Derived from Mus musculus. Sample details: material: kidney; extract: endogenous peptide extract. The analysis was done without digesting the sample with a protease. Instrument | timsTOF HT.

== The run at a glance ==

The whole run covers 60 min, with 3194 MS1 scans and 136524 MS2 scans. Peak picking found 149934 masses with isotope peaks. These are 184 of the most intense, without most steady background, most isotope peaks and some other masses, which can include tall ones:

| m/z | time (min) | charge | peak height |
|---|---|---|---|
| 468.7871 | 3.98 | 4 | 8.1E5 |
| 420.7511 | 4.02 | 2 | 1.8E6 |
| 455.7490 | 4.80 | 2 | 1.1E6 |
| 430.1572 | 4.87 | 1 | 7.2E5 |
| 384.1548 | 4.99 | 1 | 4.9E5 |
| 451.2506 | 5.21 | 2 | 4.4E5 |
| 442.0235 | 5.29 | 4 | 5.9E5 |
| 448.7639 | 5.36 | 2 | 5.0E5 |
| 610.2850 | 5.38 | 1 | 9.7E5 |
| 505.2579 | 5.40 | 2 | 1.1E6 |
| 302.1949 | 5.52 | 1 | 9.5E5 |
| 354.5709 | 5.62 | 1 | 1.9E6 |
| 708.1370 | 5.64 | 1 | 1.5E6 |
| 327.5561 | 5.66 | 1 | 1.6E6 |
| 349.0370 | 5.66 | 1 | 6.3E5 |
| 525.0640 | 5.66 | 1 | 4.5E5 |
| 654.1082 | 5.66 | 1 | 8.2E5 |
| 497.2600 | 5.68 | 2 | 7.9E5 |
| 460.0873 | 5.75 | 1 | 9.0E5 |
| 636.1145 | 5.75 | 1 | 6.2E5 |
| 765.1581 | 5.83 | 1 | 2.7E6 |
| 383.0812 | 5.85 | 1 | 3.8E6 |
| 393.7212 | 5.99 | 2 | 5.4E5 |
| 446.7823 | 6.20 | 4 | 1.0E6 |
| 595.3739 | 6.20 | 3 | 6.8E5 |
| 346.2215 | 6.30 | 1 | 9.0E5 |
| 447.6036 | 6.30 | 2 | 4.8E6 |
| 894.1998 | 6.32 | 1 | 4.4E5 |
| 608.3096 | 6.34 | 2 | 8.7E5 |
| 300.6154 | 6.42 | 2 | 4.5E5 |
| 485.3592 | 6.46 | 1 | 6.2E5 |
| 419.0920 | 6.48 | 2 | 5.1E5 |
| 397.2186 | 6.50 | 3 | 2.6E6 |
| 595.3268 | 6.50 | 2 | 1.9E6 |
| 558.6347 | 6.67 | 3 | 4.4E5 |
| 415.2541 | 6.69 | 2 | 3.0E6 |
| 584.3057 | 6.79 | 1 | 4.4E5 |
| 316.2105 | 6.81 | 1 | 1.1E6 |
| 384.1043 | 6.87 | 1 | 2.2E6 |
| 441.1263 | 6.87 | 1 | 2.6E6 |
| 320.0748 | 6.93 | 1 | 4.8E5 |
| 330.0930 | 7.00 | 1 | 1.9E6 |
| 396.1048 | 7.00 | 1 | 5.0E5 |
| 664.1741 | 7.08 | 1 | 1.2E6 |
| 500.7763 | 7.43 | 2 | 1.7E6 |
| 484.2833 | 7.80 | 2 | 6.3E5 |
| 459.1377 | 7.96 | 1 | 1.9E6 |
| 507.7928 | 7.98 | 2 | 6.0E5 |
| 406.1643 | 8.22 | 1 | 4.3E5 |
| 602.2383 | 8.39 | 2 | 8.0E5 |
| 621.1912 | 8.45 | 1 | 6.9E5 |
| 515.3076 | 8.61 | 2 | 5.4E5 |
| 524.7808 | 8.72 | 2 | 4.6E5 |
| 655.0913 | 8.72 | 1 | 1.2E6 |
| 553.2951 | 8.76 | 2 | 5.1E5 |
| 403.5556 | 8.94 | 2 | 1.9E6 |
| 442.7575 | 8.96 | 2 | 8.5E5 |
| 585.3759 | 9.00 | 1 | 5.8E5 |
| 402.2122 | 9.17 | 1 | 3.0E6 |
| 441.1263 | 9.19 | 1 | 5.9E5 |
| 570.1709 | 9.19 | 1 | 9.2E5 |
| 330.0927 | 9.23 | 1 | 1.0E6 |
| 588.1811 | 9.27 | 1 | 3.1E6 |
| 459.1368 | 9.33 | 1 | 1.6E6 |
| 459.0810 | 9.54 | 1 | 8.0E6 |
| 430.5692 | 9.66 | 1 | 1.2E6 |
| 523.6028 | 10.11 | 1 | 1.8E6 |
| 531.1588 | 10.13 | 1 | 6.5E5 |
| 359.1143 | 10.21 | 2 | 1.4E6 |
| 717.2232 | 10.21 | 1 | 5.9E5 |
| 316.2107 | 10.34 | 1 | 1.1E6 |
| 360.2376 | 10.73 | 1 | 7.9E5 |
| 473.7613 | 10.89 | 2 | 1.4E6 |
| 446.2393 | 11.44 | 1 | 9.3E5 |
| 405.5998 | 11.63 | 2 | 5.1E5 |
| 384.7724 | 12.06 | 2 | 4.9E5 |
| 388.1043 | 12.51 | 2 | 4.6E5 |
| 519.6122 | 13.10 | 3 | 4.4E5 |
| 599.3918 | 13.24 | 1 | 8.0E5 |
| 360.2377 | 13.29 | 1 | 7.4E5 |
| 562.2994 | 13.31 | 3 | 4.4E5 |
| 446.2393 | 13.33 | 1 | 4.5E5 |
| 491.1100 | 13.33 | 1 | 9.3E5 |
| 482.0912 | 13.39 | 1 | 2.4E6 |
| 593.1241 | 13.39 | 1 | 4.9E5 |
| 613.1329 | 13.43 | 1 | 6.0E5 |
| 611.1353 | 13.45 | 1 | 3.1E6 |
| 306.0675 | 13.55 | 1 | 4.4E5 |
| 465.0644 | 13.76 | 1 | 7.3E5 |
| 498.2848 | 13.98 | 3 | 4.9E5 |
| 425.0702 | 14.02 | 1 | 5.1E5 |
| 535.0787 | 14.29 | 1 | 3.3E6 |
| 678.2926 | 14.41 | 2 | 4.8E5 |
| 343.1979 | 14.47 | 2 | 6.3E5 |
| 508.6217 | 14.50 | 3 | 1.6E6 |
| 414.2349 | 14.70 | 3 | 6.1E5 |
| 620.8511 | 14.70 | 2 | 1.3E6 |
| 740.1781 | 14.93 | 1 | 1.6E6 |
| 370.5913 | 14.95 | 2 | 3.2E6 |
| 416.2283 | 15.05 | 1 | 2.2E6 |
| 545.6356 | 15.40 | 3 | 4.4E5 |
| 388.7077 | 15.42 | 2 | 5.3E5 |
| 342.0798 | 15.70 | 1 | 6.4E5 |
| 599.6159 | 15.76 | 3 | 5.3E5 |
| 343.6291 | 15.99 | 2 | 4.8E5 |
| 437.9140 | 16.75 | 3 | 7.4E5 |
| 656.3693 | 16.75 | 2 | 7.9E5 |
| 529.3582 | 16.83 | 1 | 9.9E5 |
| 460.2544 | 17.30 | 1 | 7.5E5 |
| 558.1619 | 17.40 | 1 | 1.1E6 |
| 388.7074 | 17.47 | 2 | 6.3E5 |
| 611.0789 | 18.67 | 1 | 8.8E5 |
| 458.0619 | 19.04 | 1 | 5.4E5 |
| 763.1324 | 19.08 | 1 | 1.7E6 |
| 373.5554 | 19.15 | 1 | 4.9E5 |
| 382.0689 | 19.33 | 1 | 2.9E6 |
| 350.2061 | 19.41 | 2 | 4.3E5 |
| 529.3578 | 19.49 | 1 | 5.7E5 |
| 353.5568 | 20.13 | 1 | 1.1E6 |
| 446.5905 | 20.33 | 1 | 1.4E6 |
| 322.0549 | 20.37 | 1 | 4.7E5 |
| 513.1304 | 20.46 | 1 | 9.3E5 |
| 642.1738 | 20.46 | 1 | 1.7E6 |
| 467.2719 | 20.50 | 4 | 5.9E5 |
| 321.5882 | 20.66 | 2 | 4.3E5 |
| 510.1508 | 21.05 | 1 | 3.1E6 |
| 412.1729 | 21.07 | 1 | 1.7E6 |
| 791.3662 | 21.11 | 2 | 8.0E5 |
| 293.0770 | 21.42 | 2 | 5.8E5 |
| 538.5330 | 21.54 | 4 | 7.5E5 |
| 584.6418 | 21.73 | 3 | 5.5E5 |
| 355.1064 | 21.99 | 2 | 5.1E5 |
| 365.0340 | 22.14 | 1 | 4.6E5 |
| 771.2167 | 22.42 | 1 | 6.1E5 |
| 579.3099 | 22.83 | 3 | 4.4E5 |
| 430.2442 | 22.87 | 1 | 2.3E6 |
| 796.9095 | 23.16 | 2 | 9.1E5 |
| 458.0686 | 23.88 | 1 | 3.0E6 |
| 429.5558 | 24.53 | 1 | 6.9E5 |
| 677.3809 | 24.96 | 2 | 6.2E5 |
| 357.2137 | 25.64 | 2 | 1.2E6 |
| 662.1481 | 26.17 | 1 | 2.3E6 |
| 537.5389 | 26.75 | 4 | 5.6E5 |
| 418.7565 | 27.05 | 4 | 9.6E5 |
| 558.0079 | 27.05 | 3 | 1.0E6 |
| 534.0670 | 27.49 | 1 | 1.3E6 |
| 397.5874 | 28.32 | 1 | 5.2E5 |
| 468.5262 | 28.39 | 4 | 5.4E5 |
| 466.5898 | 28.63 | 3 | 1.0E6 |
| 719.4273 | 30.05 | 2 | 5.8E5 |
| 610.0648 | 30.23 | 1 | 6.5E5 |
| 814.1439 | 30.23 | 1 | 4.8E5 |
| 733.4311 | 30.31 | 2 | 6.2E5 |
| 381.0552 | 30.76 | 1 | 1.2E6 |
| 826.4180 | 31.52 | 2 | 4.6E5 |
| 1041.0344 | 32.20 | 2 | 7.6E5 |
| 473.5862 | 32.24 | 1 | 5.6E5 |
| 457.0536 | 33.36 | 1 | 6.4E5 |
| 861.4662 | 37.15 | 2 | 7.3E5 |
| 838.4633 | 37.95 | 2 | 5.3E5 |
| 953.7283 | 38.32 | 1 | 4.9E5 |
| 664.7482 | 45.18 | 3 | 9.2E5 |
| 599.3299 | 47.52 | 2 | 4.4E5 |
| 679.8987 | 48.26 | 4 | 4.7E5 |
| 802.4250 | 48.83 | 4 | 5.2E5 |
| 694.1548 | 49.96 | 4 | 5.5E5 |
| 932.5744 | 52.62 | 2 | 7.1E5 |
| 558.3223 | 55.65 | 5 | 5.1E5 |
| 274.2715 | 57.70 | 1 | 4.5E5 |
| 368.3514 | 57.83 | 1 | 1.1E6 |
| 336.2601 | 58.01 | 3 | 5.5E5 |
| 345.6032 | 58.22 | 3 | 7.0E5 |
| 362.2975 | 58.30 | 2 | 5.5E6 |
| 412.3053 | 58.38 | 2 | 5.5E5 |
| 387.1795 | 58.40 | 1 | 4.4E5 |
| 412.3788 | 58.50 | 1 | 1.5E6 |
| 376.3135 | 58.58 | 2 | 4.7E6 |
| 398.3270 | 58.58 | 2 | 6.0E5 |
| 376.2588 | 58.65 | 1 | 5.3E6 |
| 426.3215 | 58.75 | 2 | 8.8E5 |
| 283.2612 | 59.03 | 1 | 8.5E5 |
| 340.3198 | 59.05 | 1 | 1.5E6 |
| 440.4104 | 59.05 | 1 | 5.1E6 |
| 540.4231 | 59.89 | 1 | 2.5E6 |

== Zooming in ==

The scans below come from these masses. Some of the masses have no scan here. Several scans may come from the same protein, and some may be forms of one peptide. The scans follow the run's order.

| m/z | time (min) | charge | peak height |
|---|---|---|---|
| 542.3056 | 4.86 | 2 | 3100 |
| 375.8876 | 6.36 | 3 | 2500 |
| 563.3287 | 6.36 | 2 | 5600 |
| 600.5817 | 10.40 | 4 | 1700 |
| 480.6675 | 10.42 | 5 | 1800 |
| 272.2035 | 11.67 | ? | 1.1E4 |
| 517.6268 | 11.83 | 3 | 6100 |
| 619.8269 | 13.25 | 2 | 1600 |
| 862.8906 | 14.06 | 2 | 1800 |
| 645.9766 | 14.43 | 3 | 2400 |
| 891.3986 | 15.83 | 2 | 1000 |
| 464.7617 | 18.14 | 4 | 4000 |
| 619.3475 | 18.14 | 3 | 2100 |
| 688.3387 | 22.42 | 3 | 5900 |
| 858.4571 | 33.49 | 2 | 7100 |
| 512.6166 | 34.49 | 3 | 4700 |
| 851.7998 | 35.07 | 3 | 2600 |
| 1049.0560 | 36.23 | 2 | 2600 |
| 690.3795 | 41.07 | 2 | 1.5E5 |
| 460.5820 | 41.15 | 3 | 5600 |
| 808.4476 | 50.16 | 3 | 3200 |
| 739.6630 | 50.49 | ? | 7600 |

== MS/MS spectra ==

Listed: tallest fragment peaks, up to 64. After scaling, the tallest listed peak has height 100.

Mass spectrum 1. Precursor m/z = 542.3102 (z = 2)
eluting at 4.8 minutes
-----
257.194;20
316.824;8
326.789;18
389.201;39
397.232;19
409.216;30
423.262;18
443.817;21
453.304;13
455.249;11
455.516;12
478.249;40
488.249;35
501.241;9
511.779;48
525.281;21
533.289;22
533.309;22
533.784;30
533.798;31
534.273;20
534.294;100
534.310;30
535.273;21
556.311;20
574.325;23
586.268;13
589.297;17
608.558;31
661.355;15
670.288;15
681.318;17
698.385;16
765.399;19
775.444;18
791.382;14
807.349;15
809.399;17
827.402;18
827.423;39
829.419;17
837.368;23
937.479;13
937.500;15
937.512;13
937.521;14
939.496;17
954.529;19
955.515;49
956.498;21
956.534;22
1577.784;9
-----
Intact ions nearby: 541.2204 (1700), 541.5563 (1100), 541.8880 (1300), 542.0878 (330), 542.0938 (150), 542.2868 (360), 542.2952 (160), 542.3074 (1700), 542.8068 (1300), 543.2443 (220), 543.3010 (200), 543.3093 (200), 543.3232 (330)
Likeliest peptide: KKETSSLYK - strong
Peak annotations:
b(2): 257.194
y(3): 423.262
y(8)²⁺: 478.249
precursor-H2O²⁺: 533.309
precursor-NH3²⁺: 533.798
b(5)-H2O: 556.311
b(5): 574.325
b(6): 661.355
y(6): 698.385
y(7)-H2O: 809.399
y(7): 827.423
b(8): 937.500
y(8): 955.515

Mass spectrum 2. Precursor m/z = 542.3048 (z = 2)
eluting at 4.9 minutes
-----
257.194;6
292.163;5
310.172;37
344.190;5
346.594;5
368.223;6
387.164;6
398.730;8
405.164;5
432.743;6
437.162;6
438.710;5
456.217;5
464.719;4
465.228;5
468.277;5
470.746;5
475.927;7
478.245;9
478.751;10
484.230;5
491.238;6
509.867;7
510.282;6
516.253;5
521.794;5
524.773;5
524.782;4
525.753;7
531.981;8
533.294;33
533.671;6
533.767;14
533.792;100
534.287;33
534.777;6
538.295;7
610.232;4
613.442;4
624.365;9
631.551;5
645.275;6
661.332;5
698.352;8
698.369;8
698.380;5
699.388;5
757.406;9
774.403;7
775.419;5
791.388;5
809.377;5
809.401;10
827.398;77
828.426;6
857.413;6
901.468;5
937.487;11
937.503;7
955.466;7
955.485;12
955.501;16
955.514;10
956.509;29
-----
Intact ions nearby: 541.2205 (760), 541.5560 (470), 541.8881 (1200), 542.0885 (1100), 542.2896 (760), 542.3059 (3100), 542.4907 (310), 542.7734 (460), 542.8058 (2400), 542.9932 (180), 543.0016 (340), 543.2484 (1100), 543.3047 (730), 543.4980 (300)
Same precursor as scan 1 and at about the same time. Shared peaks include that scan's b(2), b(8), y(6) and y(8).
Likeliest peptide: KKETSSLYK - very strong
Peak annotations:
b(2): 257.194
y(2)-H2O: 292.163
y(2): 310.172
b(3)-H2O: 368.223
y(4): 510.282
precursor-H2O²⁺: 533.294
precursor-NH3²⁺: 533.792
y(6): 698.369
b(7)-NH3: 757.406
y(7)-H2O: 809.401
y(7): 827.398
b(8): 937.503
y(8): 955.514

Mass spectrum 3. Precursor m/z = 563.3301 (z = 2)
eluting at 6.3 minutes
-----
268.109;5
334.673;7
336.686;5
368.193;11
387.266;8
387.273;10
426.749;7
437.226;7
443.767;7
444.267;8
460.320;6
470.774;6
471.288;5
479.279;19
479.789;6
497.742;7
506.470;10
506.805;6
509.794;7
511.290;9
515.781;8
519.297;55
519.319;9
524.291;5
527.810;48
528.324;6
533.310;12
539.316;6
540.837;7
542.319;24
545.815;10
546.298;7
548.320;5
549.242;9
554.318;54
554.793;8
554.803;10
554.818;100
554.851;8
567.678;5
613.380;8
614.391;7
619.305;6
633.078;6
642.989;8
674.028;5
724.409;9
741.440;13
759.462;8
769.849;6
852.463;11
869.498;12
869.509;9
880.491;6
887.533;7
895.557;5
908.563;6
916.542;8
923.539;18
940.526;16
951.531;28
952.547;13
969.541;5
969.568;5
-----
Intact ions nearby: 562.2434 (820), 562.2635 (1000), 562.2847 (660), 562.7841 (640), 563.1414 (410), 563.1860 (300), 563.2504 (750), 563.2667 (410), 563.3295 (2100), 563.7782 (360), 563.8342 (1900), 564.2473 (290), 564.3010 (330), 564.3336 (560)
Likeliest peptide: APAQQSRVLR - very strong
Peak annotations:
b(4): 368.193
y(3): 387.273
y(7)²⁺: 443.767
y(7)²⁺ iso1: 444.267
y(8)-NH3²⁺: 470.774
y(8)²⁺: 479.279
y(9)-NH3²⁺: 519.297
y(9)²⁺: 527.810
precursor-H2O²⁺: 554.318
precursor-NH3²⁺: 554.818
y(5)-NH3: 613.380
y(6)-NH3: 741.440
y(7)-NH3: 869.498
a(9): 923.539
y(8)-NH3: 940.526
b(9): 951.531

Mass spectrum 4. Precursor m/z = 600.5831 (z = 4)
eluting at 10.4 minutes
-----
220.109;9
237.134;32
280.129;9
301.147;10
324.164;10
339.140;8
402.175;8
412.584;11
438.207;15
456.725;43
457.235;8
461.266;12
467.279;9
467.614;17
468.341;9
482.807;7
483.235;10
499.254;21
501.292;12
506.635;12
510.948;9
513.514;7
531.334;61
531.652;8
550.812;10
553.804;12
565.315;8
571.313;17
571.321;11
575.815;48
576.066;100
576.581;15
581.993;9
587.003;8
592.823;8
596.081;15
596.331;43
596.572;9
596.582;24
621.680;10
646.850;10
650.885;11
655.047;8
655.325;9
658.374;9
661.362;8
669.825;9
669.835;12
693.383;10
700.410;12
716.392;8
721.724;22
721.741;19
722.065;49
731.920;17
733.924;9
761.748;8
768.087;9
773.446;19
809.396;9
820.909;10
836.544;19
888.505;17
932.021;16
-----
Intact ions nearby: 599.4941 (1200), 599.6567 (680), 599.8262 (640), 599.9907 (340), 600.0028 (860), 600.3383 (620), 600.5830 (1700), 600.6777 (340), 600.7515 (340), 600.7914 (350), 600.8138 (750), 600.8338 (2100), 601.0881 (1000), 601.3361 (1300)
Likeliest peptide: VHSNVSGQKYTHPQHIRKLLG - very strong
Peak annotations:
b(2): 237.134
b(3): 324.164
int(HSN): 339.140
int(YTH): 402.175
b(4): 438.207
y(8)²⁺: 482.807
y(9)²⁺: 531.334
y(20)⁴⁺: 575.815
y(20)⁴⁺ iso1: 576.066
precursor-H2O⁴⁺: 596.081
precursor-NH3⁴⁺: 596.331
precursor-NH3⁴⁺ iso1: 596.582
y(16)³⁺: 621.680
b(12)²⁺: 669.835
y(19)³⁺: 721.724
y(19)³⁺ iso1: 722.065
y(12)²⁺: 731.920
b(8): 809.396
y(7): 836.544
y(15)²⁺: 888.505
y(16)²⁺: 932.021

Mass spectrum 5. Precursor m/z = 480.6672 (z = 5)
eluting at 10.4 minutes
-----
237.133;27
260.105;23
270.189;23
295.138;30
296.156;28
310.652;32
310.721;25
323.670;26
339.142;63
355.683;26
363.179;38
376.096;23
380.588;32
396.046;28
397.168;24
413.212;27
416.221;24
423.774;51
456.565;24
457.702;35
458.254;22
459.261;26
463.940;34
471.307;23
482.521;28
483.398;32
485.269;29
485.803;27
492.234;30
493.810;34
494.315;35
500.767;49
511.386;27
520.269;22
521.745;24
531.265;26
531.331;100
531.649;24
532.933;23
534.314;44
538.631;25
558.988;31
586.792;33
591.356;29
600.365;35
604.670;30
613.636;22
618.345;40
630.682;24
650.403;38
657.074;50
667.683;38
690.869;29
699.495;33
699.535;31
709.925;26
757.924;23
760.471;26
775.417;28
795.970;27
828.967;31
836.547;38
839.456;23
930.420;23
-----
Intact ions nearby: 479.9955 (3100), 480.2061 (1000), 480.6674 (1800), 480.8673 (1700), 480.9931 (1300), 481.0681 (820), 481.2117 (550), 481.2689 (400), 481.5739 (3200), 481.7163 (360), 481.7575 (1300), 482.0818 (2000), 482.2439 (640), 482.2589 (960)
Same neutral mass as scan 4, in a different charge state and at about the same time. Shared peaks include that scan's b(2), y(7) and y(9)²⁺.
Likeliest peptide: VHSNVSGQKYTHPQHIRKLLG - strong
Peak annotations:
b(2): 237.133
y(9)²⁺: 531.331
y(10)-NH3²⁺: 591.356
y(6): 699.495
b(20)³⁺: 775.417
y(13)²⁺: 795.970
y(7): 836.547

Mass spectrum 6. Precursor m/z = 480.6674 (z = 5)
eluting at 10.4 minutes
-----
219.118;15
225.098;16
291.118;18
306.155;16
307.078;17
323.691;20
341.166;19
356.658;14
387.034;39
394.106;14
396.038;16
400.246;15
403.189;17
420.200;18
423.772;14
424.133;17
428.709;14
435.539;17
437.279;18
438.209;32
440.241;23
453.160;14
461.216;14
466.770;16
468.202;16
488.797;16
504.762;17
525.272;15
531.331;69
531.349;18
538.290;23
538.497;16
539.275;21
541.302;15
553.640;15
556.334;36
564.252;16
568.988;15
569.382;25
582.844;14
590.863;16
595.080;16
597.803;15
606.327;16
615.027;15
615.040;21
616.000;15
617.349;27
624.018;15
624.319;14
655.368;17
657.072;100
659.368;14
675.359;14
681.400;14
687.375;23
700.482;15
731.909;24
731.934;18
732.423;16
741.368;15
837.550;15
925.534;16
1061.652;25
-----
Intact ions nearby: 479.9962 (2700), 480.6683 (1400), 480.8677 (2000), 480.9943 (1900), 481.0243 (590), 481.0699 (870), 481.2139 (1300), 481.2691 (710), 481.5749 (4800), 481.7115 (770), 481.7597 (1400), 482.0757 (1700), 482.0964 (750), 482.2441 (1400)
Same neutral mass as scan 4, at another charge and at about the same time. Shared peaks include scan 4's b(4), y(9)²⁺ and y(12)²⁺.
Likeliest peptide: VHSNVSGQKYTHPQHIRKLLG - strong
Peak annotations:
b(3)-H2O: 306.155
b(7)²⁺: 341.166
y(10)³⁺: 400.246
b(4)-H2O: 420.200
b(4): 438.209
y(9)²⁺: 531.331
y(5)-NH3: 569.382
b(6): 624.319
y(12)²⁺: 731.909
y(9): 1061.652

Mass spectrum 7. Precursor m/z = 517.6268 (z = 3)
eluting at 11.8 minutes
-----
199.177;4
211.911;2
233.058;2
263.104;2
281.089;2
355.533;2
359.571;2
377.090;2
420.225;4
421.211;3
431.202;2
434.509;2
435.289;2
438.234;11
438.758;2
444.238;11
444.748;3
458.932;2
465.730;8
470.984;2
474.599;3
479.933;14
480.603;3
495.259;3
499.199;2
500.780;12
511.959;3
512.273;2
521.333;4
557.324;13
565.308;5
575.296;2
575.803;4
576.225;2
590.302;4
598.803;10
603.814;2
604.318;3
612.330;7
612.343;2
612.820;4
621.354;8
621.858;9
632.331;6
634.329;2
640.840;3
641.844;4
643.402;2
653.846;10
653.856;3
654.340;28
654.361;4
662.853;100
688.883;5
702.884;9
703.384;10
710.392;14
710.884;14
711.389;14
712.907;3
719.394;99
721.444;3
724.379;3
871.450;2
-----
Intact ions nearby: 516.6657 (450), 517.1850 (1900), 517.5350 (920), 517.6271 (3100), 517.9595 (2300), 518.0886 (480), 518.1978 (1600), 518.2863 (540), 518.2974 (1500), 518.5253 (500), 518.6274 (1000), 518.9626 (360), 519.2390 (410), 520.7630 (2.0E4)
Likeliest peptide: ILTSLGRRTDQYK - very strong
Peak annotations:
y(3)-H2O: 420.225
y(3)-NH3: 421.211
y(3): 438.234
y(12)³⁺: 479.933
y(8)²⁺: 512.273
b(10)²⁺: 557.324
y(10)-NH3²⁺: 603.814
y(10)-NH3²⁺ iso1: 604.318
y(10)²⁺: 612.330
b(11)-H2O²⁺: 612.343
b(11)²⁺: 621.354
b(11)²⁺ iso1: 621.858
y(11)-H2O²⁺: 653.846
y(11)-NH3²⁺: 654.340
y(11)²⁺: 662.853
b(12)²⁺: 702.884
b(12)²⁺ iso1: 703.384
y(12)-H2O²⁺: 710.392
y(12)-NH3²⁺: 710.884
y(12)-NH3²⁺ iso1: 711.389
y(12)²⁺: 719.394

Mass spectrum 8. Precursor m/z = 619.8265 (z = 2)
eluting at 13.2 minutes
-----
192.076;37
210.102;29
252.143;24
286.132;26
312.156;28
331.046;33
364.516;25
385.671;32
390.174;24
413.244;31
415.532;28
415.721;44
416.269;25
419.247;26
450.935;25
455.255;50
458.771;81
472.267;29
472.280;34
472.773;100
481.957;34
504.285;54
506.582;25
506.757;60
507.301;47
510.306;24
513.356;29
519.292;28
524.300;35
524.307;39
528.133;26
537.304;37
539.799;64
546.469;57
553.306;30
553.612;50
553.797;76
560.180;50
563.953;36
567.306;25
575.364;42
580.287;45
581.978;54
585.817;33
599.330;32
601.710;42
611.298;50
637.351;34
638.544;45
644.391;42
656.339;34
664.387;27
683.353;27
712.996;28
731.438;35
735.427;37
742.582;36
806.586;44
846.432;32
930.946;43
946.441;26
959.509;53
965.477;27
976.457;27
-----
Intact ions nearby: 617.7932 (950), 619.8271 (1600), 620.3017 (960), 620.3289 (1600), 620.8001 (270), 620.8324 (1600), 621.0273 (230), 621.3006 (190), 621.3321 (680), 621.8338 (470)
Likeliest peptide: AHAKVWHLYN - weak
Peak annotations:
a(3): 252.143
b(7)²⁺: 415.721
b(8)²⁺: 472.267
b(5): 507.301
b(9)²⁺: 553.797
y(7): 959.509

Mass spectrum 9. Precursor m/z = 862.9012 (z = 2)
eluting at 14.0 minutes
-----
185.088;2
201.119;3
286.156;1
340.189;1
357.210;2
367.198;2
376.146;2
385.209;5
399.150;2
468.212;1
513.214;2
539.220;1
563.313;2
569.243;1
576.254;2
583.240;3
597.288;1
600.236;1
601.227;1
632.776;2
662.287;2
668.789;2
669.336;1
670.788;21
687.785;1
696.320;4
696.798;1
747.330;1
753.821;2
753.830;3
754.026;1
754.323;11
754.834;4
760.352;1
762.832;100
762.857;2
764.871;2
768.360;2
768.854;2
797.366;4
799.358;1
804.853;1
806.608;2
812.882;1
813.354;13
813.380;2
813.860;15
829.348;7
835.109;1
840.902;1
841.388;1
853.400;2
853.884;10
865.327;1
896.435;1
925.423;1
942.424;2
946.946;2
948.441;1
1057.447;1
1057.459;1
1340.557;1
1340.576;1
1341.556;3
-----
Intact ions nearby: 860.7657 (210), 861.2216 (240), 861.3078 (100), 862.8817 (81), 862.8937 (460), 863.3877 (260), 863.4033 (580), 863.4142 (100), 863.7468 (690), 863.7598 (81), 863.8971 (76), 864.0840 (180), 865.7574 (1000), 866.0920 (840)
Likeliest peptide: VTPSPDADLTQSHDAGN - strong
Peak annotations:
a(4): 357.210
b(4)-H2O: 367.198
y(4): 376.146
b(4): 385.209
int(PDAD): 399.150
int(PSPDA): 468.212
y(5): 513.214
b(6): 597.288
y(6): 600.236
y(13)-NH3²⁺: 662.287
y(13)²⁺: 670.788
y(15)-H2O²⁺: 753.830
y(15)-NH3²⁺: 754.323
y(15)²⁺: 762.832
b(15)²⁺: 768.360
y(16)-NH3²⁺: 804.853
y(16)²⁺: 813.354
y(16)²⁺ iso1: 813.860
y(8): 829.348
precursor-H2O²⁺: 853.884
b(9): 896.435
y(9): 942.424
y(10): 1057.459
y(13): 1340.576

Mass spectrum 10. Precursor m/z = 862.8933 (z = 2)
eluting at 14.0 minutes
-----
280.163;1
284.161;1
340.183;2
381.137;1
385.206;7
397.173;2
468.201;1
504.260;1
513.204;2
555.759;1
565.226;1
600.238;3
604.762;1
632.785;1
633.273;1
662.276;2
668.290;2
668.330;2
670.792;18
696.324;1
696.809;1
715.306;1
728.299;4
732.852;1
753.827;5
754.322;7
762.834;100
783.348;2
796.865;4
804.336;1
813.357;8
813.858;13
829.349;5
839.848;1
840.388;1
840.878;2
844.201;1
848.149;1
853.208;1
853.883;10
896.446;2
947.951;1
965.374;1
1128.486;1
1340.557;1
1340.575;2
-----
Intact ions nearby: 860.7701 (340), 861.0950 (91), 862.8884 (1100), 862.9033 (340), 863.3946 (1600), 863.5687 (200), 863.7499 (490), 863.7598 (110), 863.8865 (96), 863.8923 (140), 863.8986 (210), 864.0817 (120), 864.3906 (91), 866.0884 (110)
Same precursor as scan 9 and at about the same time. The peaks in common include that scan's b(9), y(5), y(6), y(8), y(13), y(13)²⁺, y(15)²⁺ and y(16)²⁺.
Likeliest peptide: VTPSPDADLTQSHDAGN - very strong
Peak annotations:
b(3)-H2O: 280.163
b(4): 385.206
int(PSPD): 397.173
y(5): 513.204
y(6): 600.238
y(13)-NH3²⁺: 662.276
b(7): 668.330
y(13)²⁺: 670.792
y(7): 728.299
y(15)-H2O²⁺: 753.827
y(15)-NH3²⁺: 754.322
y(15)²⁺: 762.834
b(8): 783.348
b(16)²⁺: 796.865
y(16)²⁺: 813.357
y(16)²⁺ iso1: 813.858
y(8): 829.349
precursor-H2O²⁺: 853.883
b(9): 896.446
y(11): 1128.486
y(13): 1340.575

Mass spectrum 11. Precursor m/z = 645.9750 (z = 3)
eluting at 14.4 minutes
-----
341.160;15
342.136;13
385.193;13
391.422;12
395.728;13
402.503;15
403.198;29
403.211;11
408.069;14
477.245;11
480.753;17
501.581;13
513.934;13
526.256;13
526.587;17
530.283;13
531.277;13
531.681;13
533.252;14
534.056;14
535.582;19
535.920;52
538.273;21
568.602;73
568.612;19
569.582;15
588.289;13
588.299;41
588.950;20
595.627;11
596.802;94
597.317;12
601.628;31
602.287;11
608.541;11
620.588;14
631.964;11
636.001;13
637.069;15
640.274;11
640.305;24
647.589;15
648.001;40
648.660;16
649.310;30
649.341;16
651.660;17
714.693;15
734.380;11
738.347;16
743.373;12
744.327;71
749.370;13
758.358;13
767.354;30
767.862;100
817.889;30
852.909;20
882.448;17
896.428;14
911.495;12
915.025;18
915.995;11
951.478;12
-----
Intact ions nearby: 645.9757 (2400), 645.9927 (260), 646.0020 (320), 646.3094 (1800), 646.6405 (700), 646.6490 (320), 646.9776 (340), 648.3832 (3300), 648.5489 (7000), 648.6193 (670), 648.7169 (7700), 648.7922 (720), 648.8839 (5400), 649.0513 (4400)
Likeliest peptide: (ac)-MKTPEDPGSPKQHEVVD - strong
Peak annotations:
b(3)-H2O: 385.193
b(3): 403.198
y(11)-NH3²⁺: 588.289
y(11)²⁺: 596.802
precursor-NH3³⁺: 640.305
b(13)²⁺: 738.347
b(6): 744.327
y(14)-H2O²⁺: 758.358
y(14)²⁺: 767.354
y(15)²⁺: 817.889
y(8): 951.478

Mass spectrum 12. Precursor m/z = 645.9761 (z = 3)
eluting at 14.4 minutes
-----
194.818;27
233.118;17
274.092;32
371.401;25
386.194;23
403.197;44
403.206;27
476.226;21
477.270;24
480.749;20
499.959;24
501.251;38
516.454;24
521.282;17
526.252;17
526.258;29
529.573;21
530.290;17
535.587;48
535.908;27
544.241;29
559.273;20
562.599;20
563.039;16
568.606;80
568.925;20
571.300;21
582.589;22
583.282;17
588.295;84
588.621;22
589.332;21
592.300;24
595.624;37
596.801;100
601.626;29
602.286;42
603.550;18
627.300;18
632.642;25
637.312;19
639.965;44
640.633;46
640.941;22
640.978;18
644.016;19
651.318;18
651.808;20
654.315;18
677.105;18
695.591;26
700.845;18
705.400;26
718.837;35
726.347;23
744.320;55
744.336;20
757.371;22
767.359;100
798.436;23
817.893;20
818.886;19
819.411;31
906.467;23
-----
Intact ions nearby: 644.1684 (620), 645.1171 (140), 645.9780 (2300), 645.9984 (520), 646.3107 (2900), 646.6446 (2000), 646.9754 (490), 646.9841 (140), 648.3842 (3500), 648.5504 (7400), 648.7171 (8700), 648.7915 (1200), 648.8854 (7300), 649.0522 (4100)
Same precursor as scan 11 and at about the same time. Shared peaks include that scan's b(3), b(6), y(11)²⁺, y(14)²⁺ and y(15)²⁺.
Likeliest peptide: (ac)-MKTPEDPGSPKQHEVVD - strong
Peak annotations:
b(3): 403.197
y(11)-NH3²⁺: 588.295
y(11)²⁺: 596.801
precursor-H2O³⁺: 639.965
y(12)²⁺: 654.315
y(13)²⁺: 718.837
y(6): 726.347
b(6): 744.320
y(14)²⁺: 767.359
y(15)²⁺: 817.893

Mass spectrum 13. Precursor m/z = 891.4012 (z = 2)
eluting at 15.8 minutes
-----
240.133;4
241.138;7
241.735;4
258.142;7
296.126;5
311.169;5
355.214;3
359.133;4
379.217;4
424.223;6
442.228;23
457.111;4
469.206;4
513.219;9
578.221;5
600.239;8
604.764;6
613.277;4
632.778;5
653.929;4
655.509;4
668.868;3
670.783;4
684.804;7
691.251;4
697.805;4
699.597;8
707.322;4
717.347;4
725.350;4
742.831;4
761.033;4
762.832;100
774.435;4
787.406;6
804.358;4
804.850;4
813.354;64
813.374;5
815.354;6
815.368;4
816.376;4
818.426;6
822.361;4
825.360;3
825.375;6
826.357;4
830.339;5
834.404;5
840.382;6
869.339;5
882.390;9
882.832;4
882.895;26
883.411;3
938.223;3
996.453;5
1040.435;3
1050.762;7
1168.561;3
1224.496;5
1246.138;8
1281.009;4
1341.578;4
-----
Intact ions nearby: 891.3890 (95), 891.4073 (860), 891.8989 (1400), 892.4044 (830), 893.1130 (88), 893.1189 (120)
Compared with scan 9, this peptide measures about 57.00 Da heavier. Recurring here: scan 9's y(6), y(13)²⁺, y(15)²⁺ and y(16)²⁺.
Likeliest peptide: GVTPSPDADLTQSHDAGN - strong
Peak annotations:
b(3)-H2O: 240.133
b(3): 258.142
b(5)-H2O: 424.223
b(5): 442.228
y(6): 600.239
y(13)²⁺: 670.783
b(8)-H2O: 707.322
b(8): 725.350
y(15)²⁺: 762.832
y(16)-H2O²⁺: 804.358
y(16)-NH3²⁺: 804.850
y(16)²⁺: 813.354
b(17)-H2O²⁺: 816.376
b(9)-H2O: 822.361
b(17)²⁺: 825.375
b(9): 840.382
precursor-H2O²⁺: 882.390
precursor-NH3²⁺: 882.895
y(10)-NH3: 1040.435

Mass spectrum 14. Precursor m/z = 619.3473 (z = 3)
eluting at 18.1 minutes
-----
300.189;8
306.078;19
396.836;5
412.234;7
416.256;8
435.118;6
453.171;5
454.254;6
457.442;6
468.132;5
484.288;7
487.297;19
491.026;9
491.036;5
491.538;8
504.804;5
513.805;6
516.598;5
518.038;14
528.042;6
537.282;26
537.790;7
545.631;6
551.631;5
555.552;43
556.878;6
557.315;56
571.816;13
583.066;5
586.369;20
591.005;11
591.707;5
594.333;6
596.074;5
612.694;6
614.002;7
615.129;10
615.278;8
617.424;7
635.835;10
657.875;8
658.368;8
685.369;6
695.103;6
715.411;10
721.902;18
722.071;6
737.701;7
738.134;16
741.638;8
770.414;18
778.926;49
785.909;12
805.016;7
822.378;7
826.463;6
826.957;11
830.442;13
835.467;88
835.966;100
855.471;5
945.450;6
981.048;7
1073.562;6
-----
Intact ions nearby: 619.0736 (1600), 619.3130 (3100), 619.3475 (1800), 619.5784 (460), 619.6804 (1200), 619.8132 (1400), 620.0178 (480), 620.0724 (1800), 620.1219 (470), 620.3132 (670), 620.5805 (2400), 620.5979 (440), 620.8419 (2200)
Likeliest peptide: SVINQKLKDDEVAQLR - very strong
Peak annotations:
b(3): 300.189
y(3): 416.256
int(INQK): 484.288
y(4): 487.297
b(9)-H2O²⁺: 504.804
b(9)²⁺: 513.805
y(9)²⁺: 537.282
y(14)³⁺: 557.315
y(5): 586.369
b(11)²⁺: 635.835
y(11)²⁺: 657.875
b(12)²⁺: 685.369
y(6): 715.411
y(12)²⁺: 721.902
y(13)-NH3²⁺: 770.414
y(13)²⁺: 778.926
y(14)-H2O²⁺: 826.463
y(14)-NH3²⁺: 826.957
y(7): 830.442
y(14)²⁺: 835.467
y(14)²⁺ iso1: 835.966
y(8): 945.450
y(9): 1073.562

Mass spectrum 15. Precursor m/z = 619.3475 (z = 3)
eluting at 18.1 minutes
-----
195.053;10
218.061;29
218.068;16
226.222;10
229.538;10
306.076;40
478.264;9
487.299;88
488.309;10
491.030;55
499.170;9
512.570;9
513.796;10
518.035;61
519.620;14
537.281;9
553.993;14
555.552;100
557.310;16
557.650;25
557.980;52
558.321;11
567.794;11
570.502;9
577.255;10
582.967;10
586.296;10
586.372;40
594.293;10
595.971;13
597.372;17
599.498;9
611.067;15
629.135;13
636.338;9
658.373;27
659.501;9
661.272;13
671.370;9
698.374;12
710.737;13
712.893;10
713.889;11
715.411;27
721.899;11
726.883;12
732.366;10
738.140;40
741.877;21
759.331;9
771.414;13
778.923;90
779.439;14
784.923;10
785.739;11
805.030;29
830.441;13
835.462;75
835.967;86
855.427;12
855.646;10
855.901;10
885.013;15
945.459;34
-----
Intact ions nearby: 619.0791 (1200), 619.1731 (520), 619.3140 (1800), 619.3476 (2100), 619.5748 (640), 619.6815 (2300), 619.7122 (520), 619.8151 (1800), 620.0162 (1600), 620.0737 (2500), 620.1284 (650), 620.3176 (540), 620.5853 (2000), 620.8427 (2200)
Same precursor as scan 14 and at about the same time. Shared peaks include scan 14's y(6), y(7), y(8), y(9)²⁺, y(12)²⁺, y(13)²⁺, y(14)²⁺ and y(14)³⁺.
Likeliest peptide: SVINQKLKDDEVAQLR - very strong
Peak annotations:
y(4): 487.299
b(9)²⁺: 513.796
y(13)³⁺: 519.620
y(9)²⁺: 537.281
y(14)³⁺: 557.310
y(5): 586.372
y(6)-NH3: 698.374
y(12)-H2O²⁺: 712.893
y(6): 715.411
y(12)²⁺: 721.899
y(13)²⁺: 778.923
b(14)²⁺: 784.923
y(7): 830.441
y(14)²⁺: 835.462
y(14)²⁺ iso1: 835.967
y(15)²⁺: 885.013
y(8): 945.459

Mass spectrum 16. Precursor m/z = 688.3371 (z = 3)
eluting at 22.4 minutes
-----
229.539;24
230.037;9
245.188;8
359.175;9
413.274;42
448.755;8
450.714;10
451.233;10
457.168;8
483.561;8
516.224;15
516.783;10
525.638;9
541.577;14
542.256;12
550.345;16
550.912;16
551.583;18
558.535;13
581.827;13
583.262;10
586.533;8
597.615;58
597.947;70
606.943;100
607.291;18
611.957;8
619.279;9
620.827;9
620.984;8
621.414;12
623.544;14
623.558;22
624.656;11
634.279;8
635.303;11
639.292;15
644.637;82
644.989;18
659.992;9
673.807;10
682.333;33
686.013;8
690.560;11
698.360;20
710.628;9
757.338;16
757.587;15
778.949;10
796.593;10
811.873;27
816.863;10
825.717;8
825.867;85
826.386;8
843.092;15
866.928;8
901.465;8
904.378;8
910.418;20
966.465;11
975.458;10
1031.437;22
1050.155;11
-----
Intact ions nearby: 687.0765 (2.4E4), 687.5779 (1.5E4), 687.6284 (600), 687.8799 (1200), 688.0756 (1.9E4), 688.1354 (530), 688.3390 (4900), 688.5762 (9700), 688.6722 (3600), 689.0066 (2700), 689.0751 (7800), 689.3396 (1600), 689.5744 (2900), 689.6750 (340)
Likeliest peptide: SDQSERAEQPHTFHPALL - strong
Peak annotations:
y(2): 245.188
y(4): 413.274
b(9)²⁺: 516.224
y(9)²⁺: 516.783
y(5): 550.345
y(16)³⁺: 620.984
precursor-H2O³⁺: 682.333
b(13)²⁺: 757.338
b(14)-H2O²⁺: 816.863
b(14)²⁺: 825.867
y(15)²⁺: 866.928
b(17)²⁺: 966.465
b(9): 1031.437

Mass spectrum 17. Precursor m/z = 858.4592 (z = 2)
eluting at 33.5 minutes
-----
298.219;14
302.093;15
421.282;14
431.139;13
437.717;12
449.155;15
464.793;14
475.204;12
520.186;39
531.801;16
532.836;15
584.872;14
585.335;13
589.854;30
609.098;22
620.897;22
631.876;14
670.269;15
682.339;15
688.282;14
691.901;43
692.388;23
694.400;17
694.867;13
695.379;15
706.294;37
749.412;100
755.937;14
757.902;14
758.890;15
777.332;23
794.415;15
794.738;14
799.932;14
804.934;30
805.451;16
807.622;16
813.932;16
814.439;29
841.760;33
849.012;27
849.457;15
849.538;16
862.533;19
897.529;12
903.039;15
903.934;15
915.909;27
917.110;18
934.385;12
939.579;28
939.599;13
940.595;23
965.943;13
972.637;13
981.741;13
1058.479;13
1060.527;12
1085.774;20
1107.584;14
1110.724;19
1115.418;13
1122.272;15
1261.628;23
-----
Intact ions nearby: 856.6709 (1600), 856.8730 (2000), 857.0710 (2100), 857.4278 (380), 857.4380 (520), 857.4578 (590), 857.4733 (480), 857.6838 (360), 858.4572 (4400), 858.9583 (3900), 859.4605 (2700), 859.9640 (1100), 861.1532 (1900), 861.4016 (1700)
Likeliest peptide: (ac)-ATLKEKLIASVADDEA - very strong
Peak annotations:
y(4)-H2O: 431.139
y(4): 449.155
y(5): 520.186
b(5): 585.335
b(11)-H2O²⁺: 589.854
y(7)-H2O: 688.282
b(13)²⁺: 691.901
y(13)²⁺: 694.867
y(7): 706.294
b(14)²⁺: 749.412
y(8): 777.332
b(15)-H2O²⁺: 804.934
b(15)²⁺: 813.932
b(15)²⁺ iso1: 814.439
precursor-H2O²⁺: 849.457
b(8): 939.579

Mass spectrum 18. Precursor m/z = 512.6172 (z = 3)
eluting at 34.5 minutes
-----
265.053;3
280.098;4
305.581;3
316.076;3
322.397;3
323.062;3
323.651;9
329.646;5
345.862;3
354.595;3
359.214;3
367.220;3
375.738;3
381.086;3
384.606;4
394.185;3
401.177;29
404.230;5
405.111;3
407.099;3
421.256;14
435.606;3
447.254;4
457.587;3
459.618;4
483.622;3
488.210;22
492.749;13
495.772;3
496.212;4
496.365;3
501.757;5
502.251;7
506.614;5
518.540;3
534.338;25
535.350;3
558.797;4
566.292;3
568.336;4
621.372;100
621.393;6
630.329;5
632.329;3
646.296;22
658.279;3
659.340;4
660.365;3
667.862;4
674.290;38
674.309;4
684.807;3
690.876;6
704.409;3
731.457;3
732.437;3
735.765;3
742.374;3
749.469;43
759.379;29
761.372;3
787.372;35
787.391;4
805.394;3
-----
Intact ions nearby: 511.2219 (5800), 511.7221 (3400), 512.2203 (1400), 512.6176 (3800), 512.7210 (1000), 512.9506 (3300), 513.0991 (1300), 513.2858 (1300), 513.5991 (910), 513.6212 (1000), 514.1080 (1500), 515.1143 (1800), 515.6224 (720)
Likeliest peptide: REDSWLKSLFVR - very strong
Peak annotations:
b(6)²⁺: 394.185
b(3): 401.177
y(3)-NH3: 404.230
y(3): 421.256
b(4): 488.210
b(8)-H2O²⁺: 492.749
b(8)²⁺: 501.757
precursor-H2O³⁺: 506.614
y(4): 534.338
y(9)²⁺: 568.336
y(5): 621.372
a(5): 646.296
b(5): 674.290
y(6)-H2O: 731.457
y(6)-NH3: 732.437
y(6): 749.469
a(6): 759.379
b(6): 787.372

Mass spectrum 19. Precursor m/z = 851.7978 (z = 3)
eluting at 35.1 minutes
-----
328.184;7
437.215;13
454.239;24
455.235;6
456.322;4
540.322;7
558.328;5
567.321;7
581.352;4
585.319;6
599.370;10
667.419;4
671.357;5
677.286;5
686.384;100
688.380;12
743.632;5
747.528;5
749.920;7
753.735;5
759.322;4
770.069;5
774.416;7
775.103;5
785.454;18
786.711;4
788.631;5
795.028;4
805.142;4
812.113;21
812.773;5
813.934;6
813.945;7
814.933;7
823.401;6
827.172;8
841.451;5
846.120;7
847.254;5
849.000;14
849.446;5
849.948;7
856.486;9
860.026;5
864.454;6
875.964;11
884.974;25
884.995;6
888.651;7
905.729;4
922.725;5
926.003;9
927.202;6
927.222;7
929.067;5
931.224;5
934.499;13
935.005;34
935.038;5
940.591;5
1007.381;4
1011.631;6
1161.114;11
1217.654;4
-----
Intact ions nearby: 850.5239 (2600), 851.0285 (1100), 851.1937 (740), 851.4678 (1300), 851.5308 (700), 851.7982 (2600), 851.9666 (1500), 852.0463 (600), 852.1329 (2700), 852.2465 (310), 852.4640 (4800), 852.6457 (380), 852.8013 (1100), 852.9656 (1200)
Likeliest peptide: (ac)-ATLKEKLIASVADDEAAVPNNKIT - strong
Peak annotations:
b(3): 328.184
int(PNNK): 454.239
b(10)-H2O²⁺: 540.322
b(5)-H2O: 567.321
b(5): 585.319
y(6): 686.384
y(7): 785.454
b(15)²⁺: 813.934
precursor-NH3³⁺: 846.120
b(16)²⁺: 849.446
b(16)²⁺ iso1: 849.948
y(8): 856.486
y(17)²⁺: 864.454
b(17)-H2O²⁺: 875.964
b(17)²⁺: 884.974
b(18)-NH3²⁺: 926.003
b(18)²⁺: 934.499
b(22)²⁺: 1161.114
b(23)²⁺: 1217.654

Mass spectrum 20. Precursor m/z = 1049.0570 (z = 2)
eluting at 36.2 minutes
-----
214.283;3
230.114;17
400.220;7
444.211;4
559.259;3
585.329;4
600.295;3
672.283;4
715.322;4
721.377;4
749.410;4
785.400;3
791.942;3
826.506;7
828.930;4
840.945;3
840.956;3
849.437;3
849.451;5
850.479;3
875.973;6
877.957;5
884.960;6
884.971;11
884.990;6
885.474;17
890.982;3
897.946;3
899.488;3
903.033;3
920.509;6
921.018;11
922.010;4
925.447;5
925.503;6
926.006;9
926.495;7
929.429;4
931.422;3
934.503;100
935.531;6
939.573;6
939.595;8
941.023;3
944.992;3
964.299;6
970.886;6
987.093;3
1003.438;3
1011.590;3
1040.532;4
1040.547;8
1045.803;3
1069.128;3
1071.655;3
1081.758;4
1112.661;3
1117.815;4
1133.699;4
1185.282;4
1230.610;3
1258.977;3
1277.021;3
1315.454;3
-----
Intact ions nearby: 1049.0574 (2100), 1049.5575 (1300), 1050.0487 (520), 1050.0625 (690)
Against scan 17, the neutral mass is about 381.20 Da heavier. Recurring here: scan 17's b(5), b(8) and b(14)²⁺. Moved by the same mass, divided by the ion's charge: that scan's y(13)²⁺ to 885.474 (y(17)²⁺ here).
Likeliest peptide: (ac)-ATLKEKLIASVADDEAAVPN - strong
Peak annotations:
y(2): 230.114
y(4): 400.220
b(5): 585.329
y(6): 600.295
y(7): 715.322
b(14)²⁺: 749.410
b(7): 826.506
b(16)-NH3²⁺: 840.945
b(16)²⁺: 849.451
b(17)-H2O²⁺: 875.973
b(17)²⁺: 884.971
y(17)²⁺: 885.474
b(18)-H2O²⁺: 925.503
b(18)-NH3²⁺: 926.006
b(18)²⁺: 934.503
b(8): 939.595
precursor-NH3²⁺: 1040.547

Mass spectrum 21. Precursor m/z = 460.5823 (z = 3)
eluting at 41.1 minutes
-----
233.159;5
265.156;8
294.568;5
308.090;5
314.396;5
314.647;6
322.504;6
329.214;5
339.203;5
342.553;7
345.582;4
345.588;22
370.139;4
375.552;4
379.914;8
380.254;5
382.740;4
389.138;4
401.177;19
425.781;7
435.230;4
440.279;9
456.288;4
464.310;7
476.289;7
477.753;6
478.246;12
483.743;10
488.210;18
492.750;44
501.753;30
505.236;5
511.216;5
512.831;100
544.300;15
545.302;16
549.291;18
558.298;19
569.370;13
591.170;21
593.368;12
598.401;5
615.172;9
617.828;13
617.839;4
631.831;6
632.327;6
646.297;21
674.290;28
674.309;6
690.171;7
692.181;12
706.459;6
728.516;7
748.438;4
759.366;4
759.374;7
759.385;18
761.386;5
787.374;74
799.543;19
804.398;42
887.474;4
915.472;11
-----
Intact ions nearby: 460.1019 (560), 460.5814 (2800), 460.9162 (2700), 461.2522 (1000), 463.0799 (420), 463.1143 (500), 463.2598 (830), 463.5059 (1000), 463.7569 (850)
Compared with scan 18, this peptide measures about 156.10 Da lighter. Shared peaks include scan 18's b(3), b(4), b(5), b(6) and b(8)²⁺. Moved by the same mass: scan 18's y(3) to 265.156 (y(2) here), y(6) to 593.368 (y(5) here).
Likeliest peptide: REDSWLKSLFV - very strong
Peak annotations:
y(2): 265.156
b(3): 401.177
int(KSLF): 476.289
b(4): 488.210
b(8)-H2O²⁺: 492.750
b(8)²⁺: 501.753
b(9)-H2O²⁺: 549.291
b(9)²⁺: 558.298
y(5): 593.368
b(10)²⁺: 631.831
b(10)²⁺ iso1: 632.327
a(5): 646.297
b(5): 674.290
y(6): 706.459
a(6): 759.374
b(6): 787.374
a(7): 887.474
b(7): 915.472

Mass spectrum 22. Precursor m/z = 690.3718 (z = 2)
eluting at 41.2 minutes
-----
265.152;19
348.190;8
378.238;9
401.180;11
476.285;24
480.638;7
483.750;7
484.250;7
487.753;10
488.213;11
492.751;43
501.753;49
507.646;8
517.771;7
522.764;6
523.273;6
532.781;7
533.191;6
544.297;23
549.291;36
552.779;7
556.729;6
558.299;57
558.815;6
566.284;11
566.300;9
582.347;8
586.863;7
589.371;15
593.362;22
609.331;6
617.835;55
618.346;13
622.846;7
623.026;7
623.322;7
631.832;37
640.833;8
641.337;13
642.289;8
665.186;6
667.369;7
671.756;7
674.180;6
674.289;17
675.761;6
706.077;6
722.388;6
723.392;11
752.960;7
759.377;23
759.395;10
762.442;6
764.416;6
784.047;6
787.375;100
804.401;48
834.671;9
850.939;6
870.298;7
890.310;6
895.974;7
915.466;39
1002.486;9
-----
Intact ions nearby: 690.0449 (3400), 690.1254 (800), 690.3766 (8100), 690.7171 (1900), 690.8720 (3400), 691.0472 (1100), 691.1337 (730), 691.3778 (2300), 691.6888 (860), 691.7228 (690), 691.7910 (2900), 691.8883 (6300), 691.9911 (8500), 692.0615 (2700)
The same neutral mass as scan 21, in a different charge state and at about the same time. Shared peaks include that scan's b(5), b(6), b(7), b(8)²⁺, b(9)²⁺, b(10)²⁺, y(2) and y(5).
Likeliest peptide: REDSWLKSLFV - very strong
Peak annotations:
y(2): 265.152
int(SLF): 348.190
y(3): 378.238
b(3): 401.180
int(KSLF): 476.285
b(4): 488.213
b(8)-H2O²⁺: 492.751
b(8)²⁺: 501.753
b(9)-H2O²⁺: 549.291
b(9)²⁺: 558.299
y(5): 593.362
b(10)-NH3²⁺: 623.322
b(10)²⁺: 631.832
b(5): 674.289
a(6): 759.377
b(6): 787.375
b(7): 915.466
b(8): 1002.486

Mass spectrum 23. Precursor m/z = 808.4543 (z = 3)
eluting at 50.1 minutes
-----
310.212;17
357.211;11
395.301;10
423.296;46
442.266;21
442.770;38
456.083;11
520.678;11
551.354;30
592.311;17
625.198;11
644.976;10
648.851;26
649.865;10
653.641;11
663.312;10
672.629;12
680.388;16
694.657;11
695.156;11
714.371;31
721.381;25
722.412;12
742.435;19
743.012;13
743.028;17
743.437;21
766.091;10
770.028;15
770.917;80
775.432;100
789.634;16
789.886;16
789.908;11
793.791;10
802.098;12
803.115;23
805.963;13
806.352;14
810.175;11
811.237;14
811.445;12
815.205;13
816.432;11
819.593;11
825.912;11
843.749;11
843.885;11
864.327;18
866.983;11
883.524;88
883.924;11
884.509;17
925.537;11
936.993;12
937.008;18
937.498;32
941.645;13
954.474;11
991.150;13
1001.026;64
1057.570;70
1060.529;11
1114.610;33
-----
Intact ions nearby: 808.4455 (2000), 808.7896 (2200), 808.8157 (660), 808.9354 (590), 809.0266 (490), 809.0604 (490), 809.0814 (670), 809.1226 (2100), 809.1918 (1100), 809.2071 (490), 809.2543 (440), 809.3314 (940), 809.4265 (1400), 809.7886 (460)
Likeliest peptide: VPLIQEMESRIMIPLKTSPLQ - very strong
Peak annotations:
b(3): 310.212
y(3): 357.211
a(4): 395.301
b(4): 423.296
y(8)²⁺: 442.266
b(5): 551.354
b(10)²⁺: 592.311
b(11)²⁺: 648.851
b(12)²⁺: 714.371
y(13)²⁺: 742.435
b(13)²⁺: 770.917
y(20)³⁺: 775.432
b(15)-H2O²⁺: 866.983
y(8): 883.524
y(16)²⁺: 936.993
y(17)²⁺: 1001.026
y(18)²⁺: 1057.570

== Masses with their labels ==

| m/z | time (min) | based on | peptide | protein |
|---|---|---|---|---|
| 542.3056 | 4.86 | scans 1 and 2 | KKETSSLYK | Nipsnap2 |
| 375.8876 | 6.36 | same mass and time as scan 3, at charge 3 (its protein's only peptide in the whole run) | APAQQSRVLR | Mrnip (rests on one peptide) |
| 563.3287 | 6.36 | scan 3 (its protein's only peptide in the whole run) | APAQQSRVLR | Mrnip (rests on one peptide) |
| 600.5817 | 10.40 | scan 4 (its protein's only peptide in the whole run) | VHSNVSGQKYTHPQHIRKLLG | Mcat (rests on one peptide) |
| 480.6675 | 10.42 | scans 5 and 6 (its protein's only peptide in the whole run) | VHSNVSGQKYTHPQHIRKLLG | Mcat (rests on one peptide) |
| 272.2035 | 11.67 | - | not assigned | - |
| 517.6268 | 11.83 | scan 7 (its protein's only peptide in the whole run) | ILTSLGRRTDQYK | Defb1 (rests on one peptide) |
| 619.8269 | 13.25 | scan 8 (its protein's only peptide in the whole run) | AHAKVWHLYN (uncertain) | Kl, if the peptide is right (rests on one peptide) |
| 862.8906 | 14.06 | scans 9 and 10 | VTPSPDADLTQSHDAGN | Golga2 |
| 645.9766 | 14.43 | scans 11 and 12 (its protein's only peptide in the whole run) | (ac)-MKTPEDPGSPKQHEVVD | Slc23a1 (rests on one peptide) |
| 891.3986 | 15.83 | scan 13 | GVTPSPDADLTQSHDAGN | Golga2 |
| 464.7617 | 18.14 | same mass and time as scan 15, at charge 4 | SVINQKLKDDEVAQLR | Ldhb |
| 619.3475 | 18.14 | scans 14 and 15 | SVINQKLKDDEVAQLR | Ldhb |
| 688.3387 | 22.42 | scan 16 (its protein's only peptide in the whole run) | SDQSERAEQPHTFHPALL | Pyurf (rests on one peptide) |
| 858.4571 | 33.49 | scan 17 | (ac)-ATLKEKLIASVADDEA | Ldhb |
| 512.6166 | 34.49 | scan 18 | REDSWLKSLFVR | Nipsnap2 |
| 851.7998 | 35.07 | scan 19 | (ac)-ATLKEKLIASVADDEAAVPNNKIT | Ldhb |
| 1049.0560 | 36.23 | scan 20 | (ac)-ATLKEKLIASVADDEAAVPN | Ldhb |
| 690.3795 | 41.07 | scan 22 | REDSWLKSLFV | Nipsnap2 |
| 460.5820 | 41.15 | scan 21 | REDSWLKSLFV | Nipsnap2 |
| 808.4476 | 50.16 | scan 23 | VPLIQEMESRIMIPLKTSPLQ | Nipsnap2 |
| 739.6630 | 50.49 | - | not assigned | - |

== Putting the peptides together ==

- Scans 1, 2, 18, 21, 22 and 23: 4 peptides of Protein NipSnap homolog 2 (Nipsnap2, O55126). These scans cover residues 36-47, 62-70 and 261-281 of its 281 residues.
- Scans 9, 10 and 13: 2 peptides of Golgin subfamily A member 2 (Golga2, Q921M4). These scans cover residues 90-107 of its 999 residues.
- Scans 14, 15, 17, 19 and 20: 4 peptides of L-lactate dehydrogenase B chain (Ldhb, P16125). These scans cover residues 2-25 and 303-318 of its 334 residues.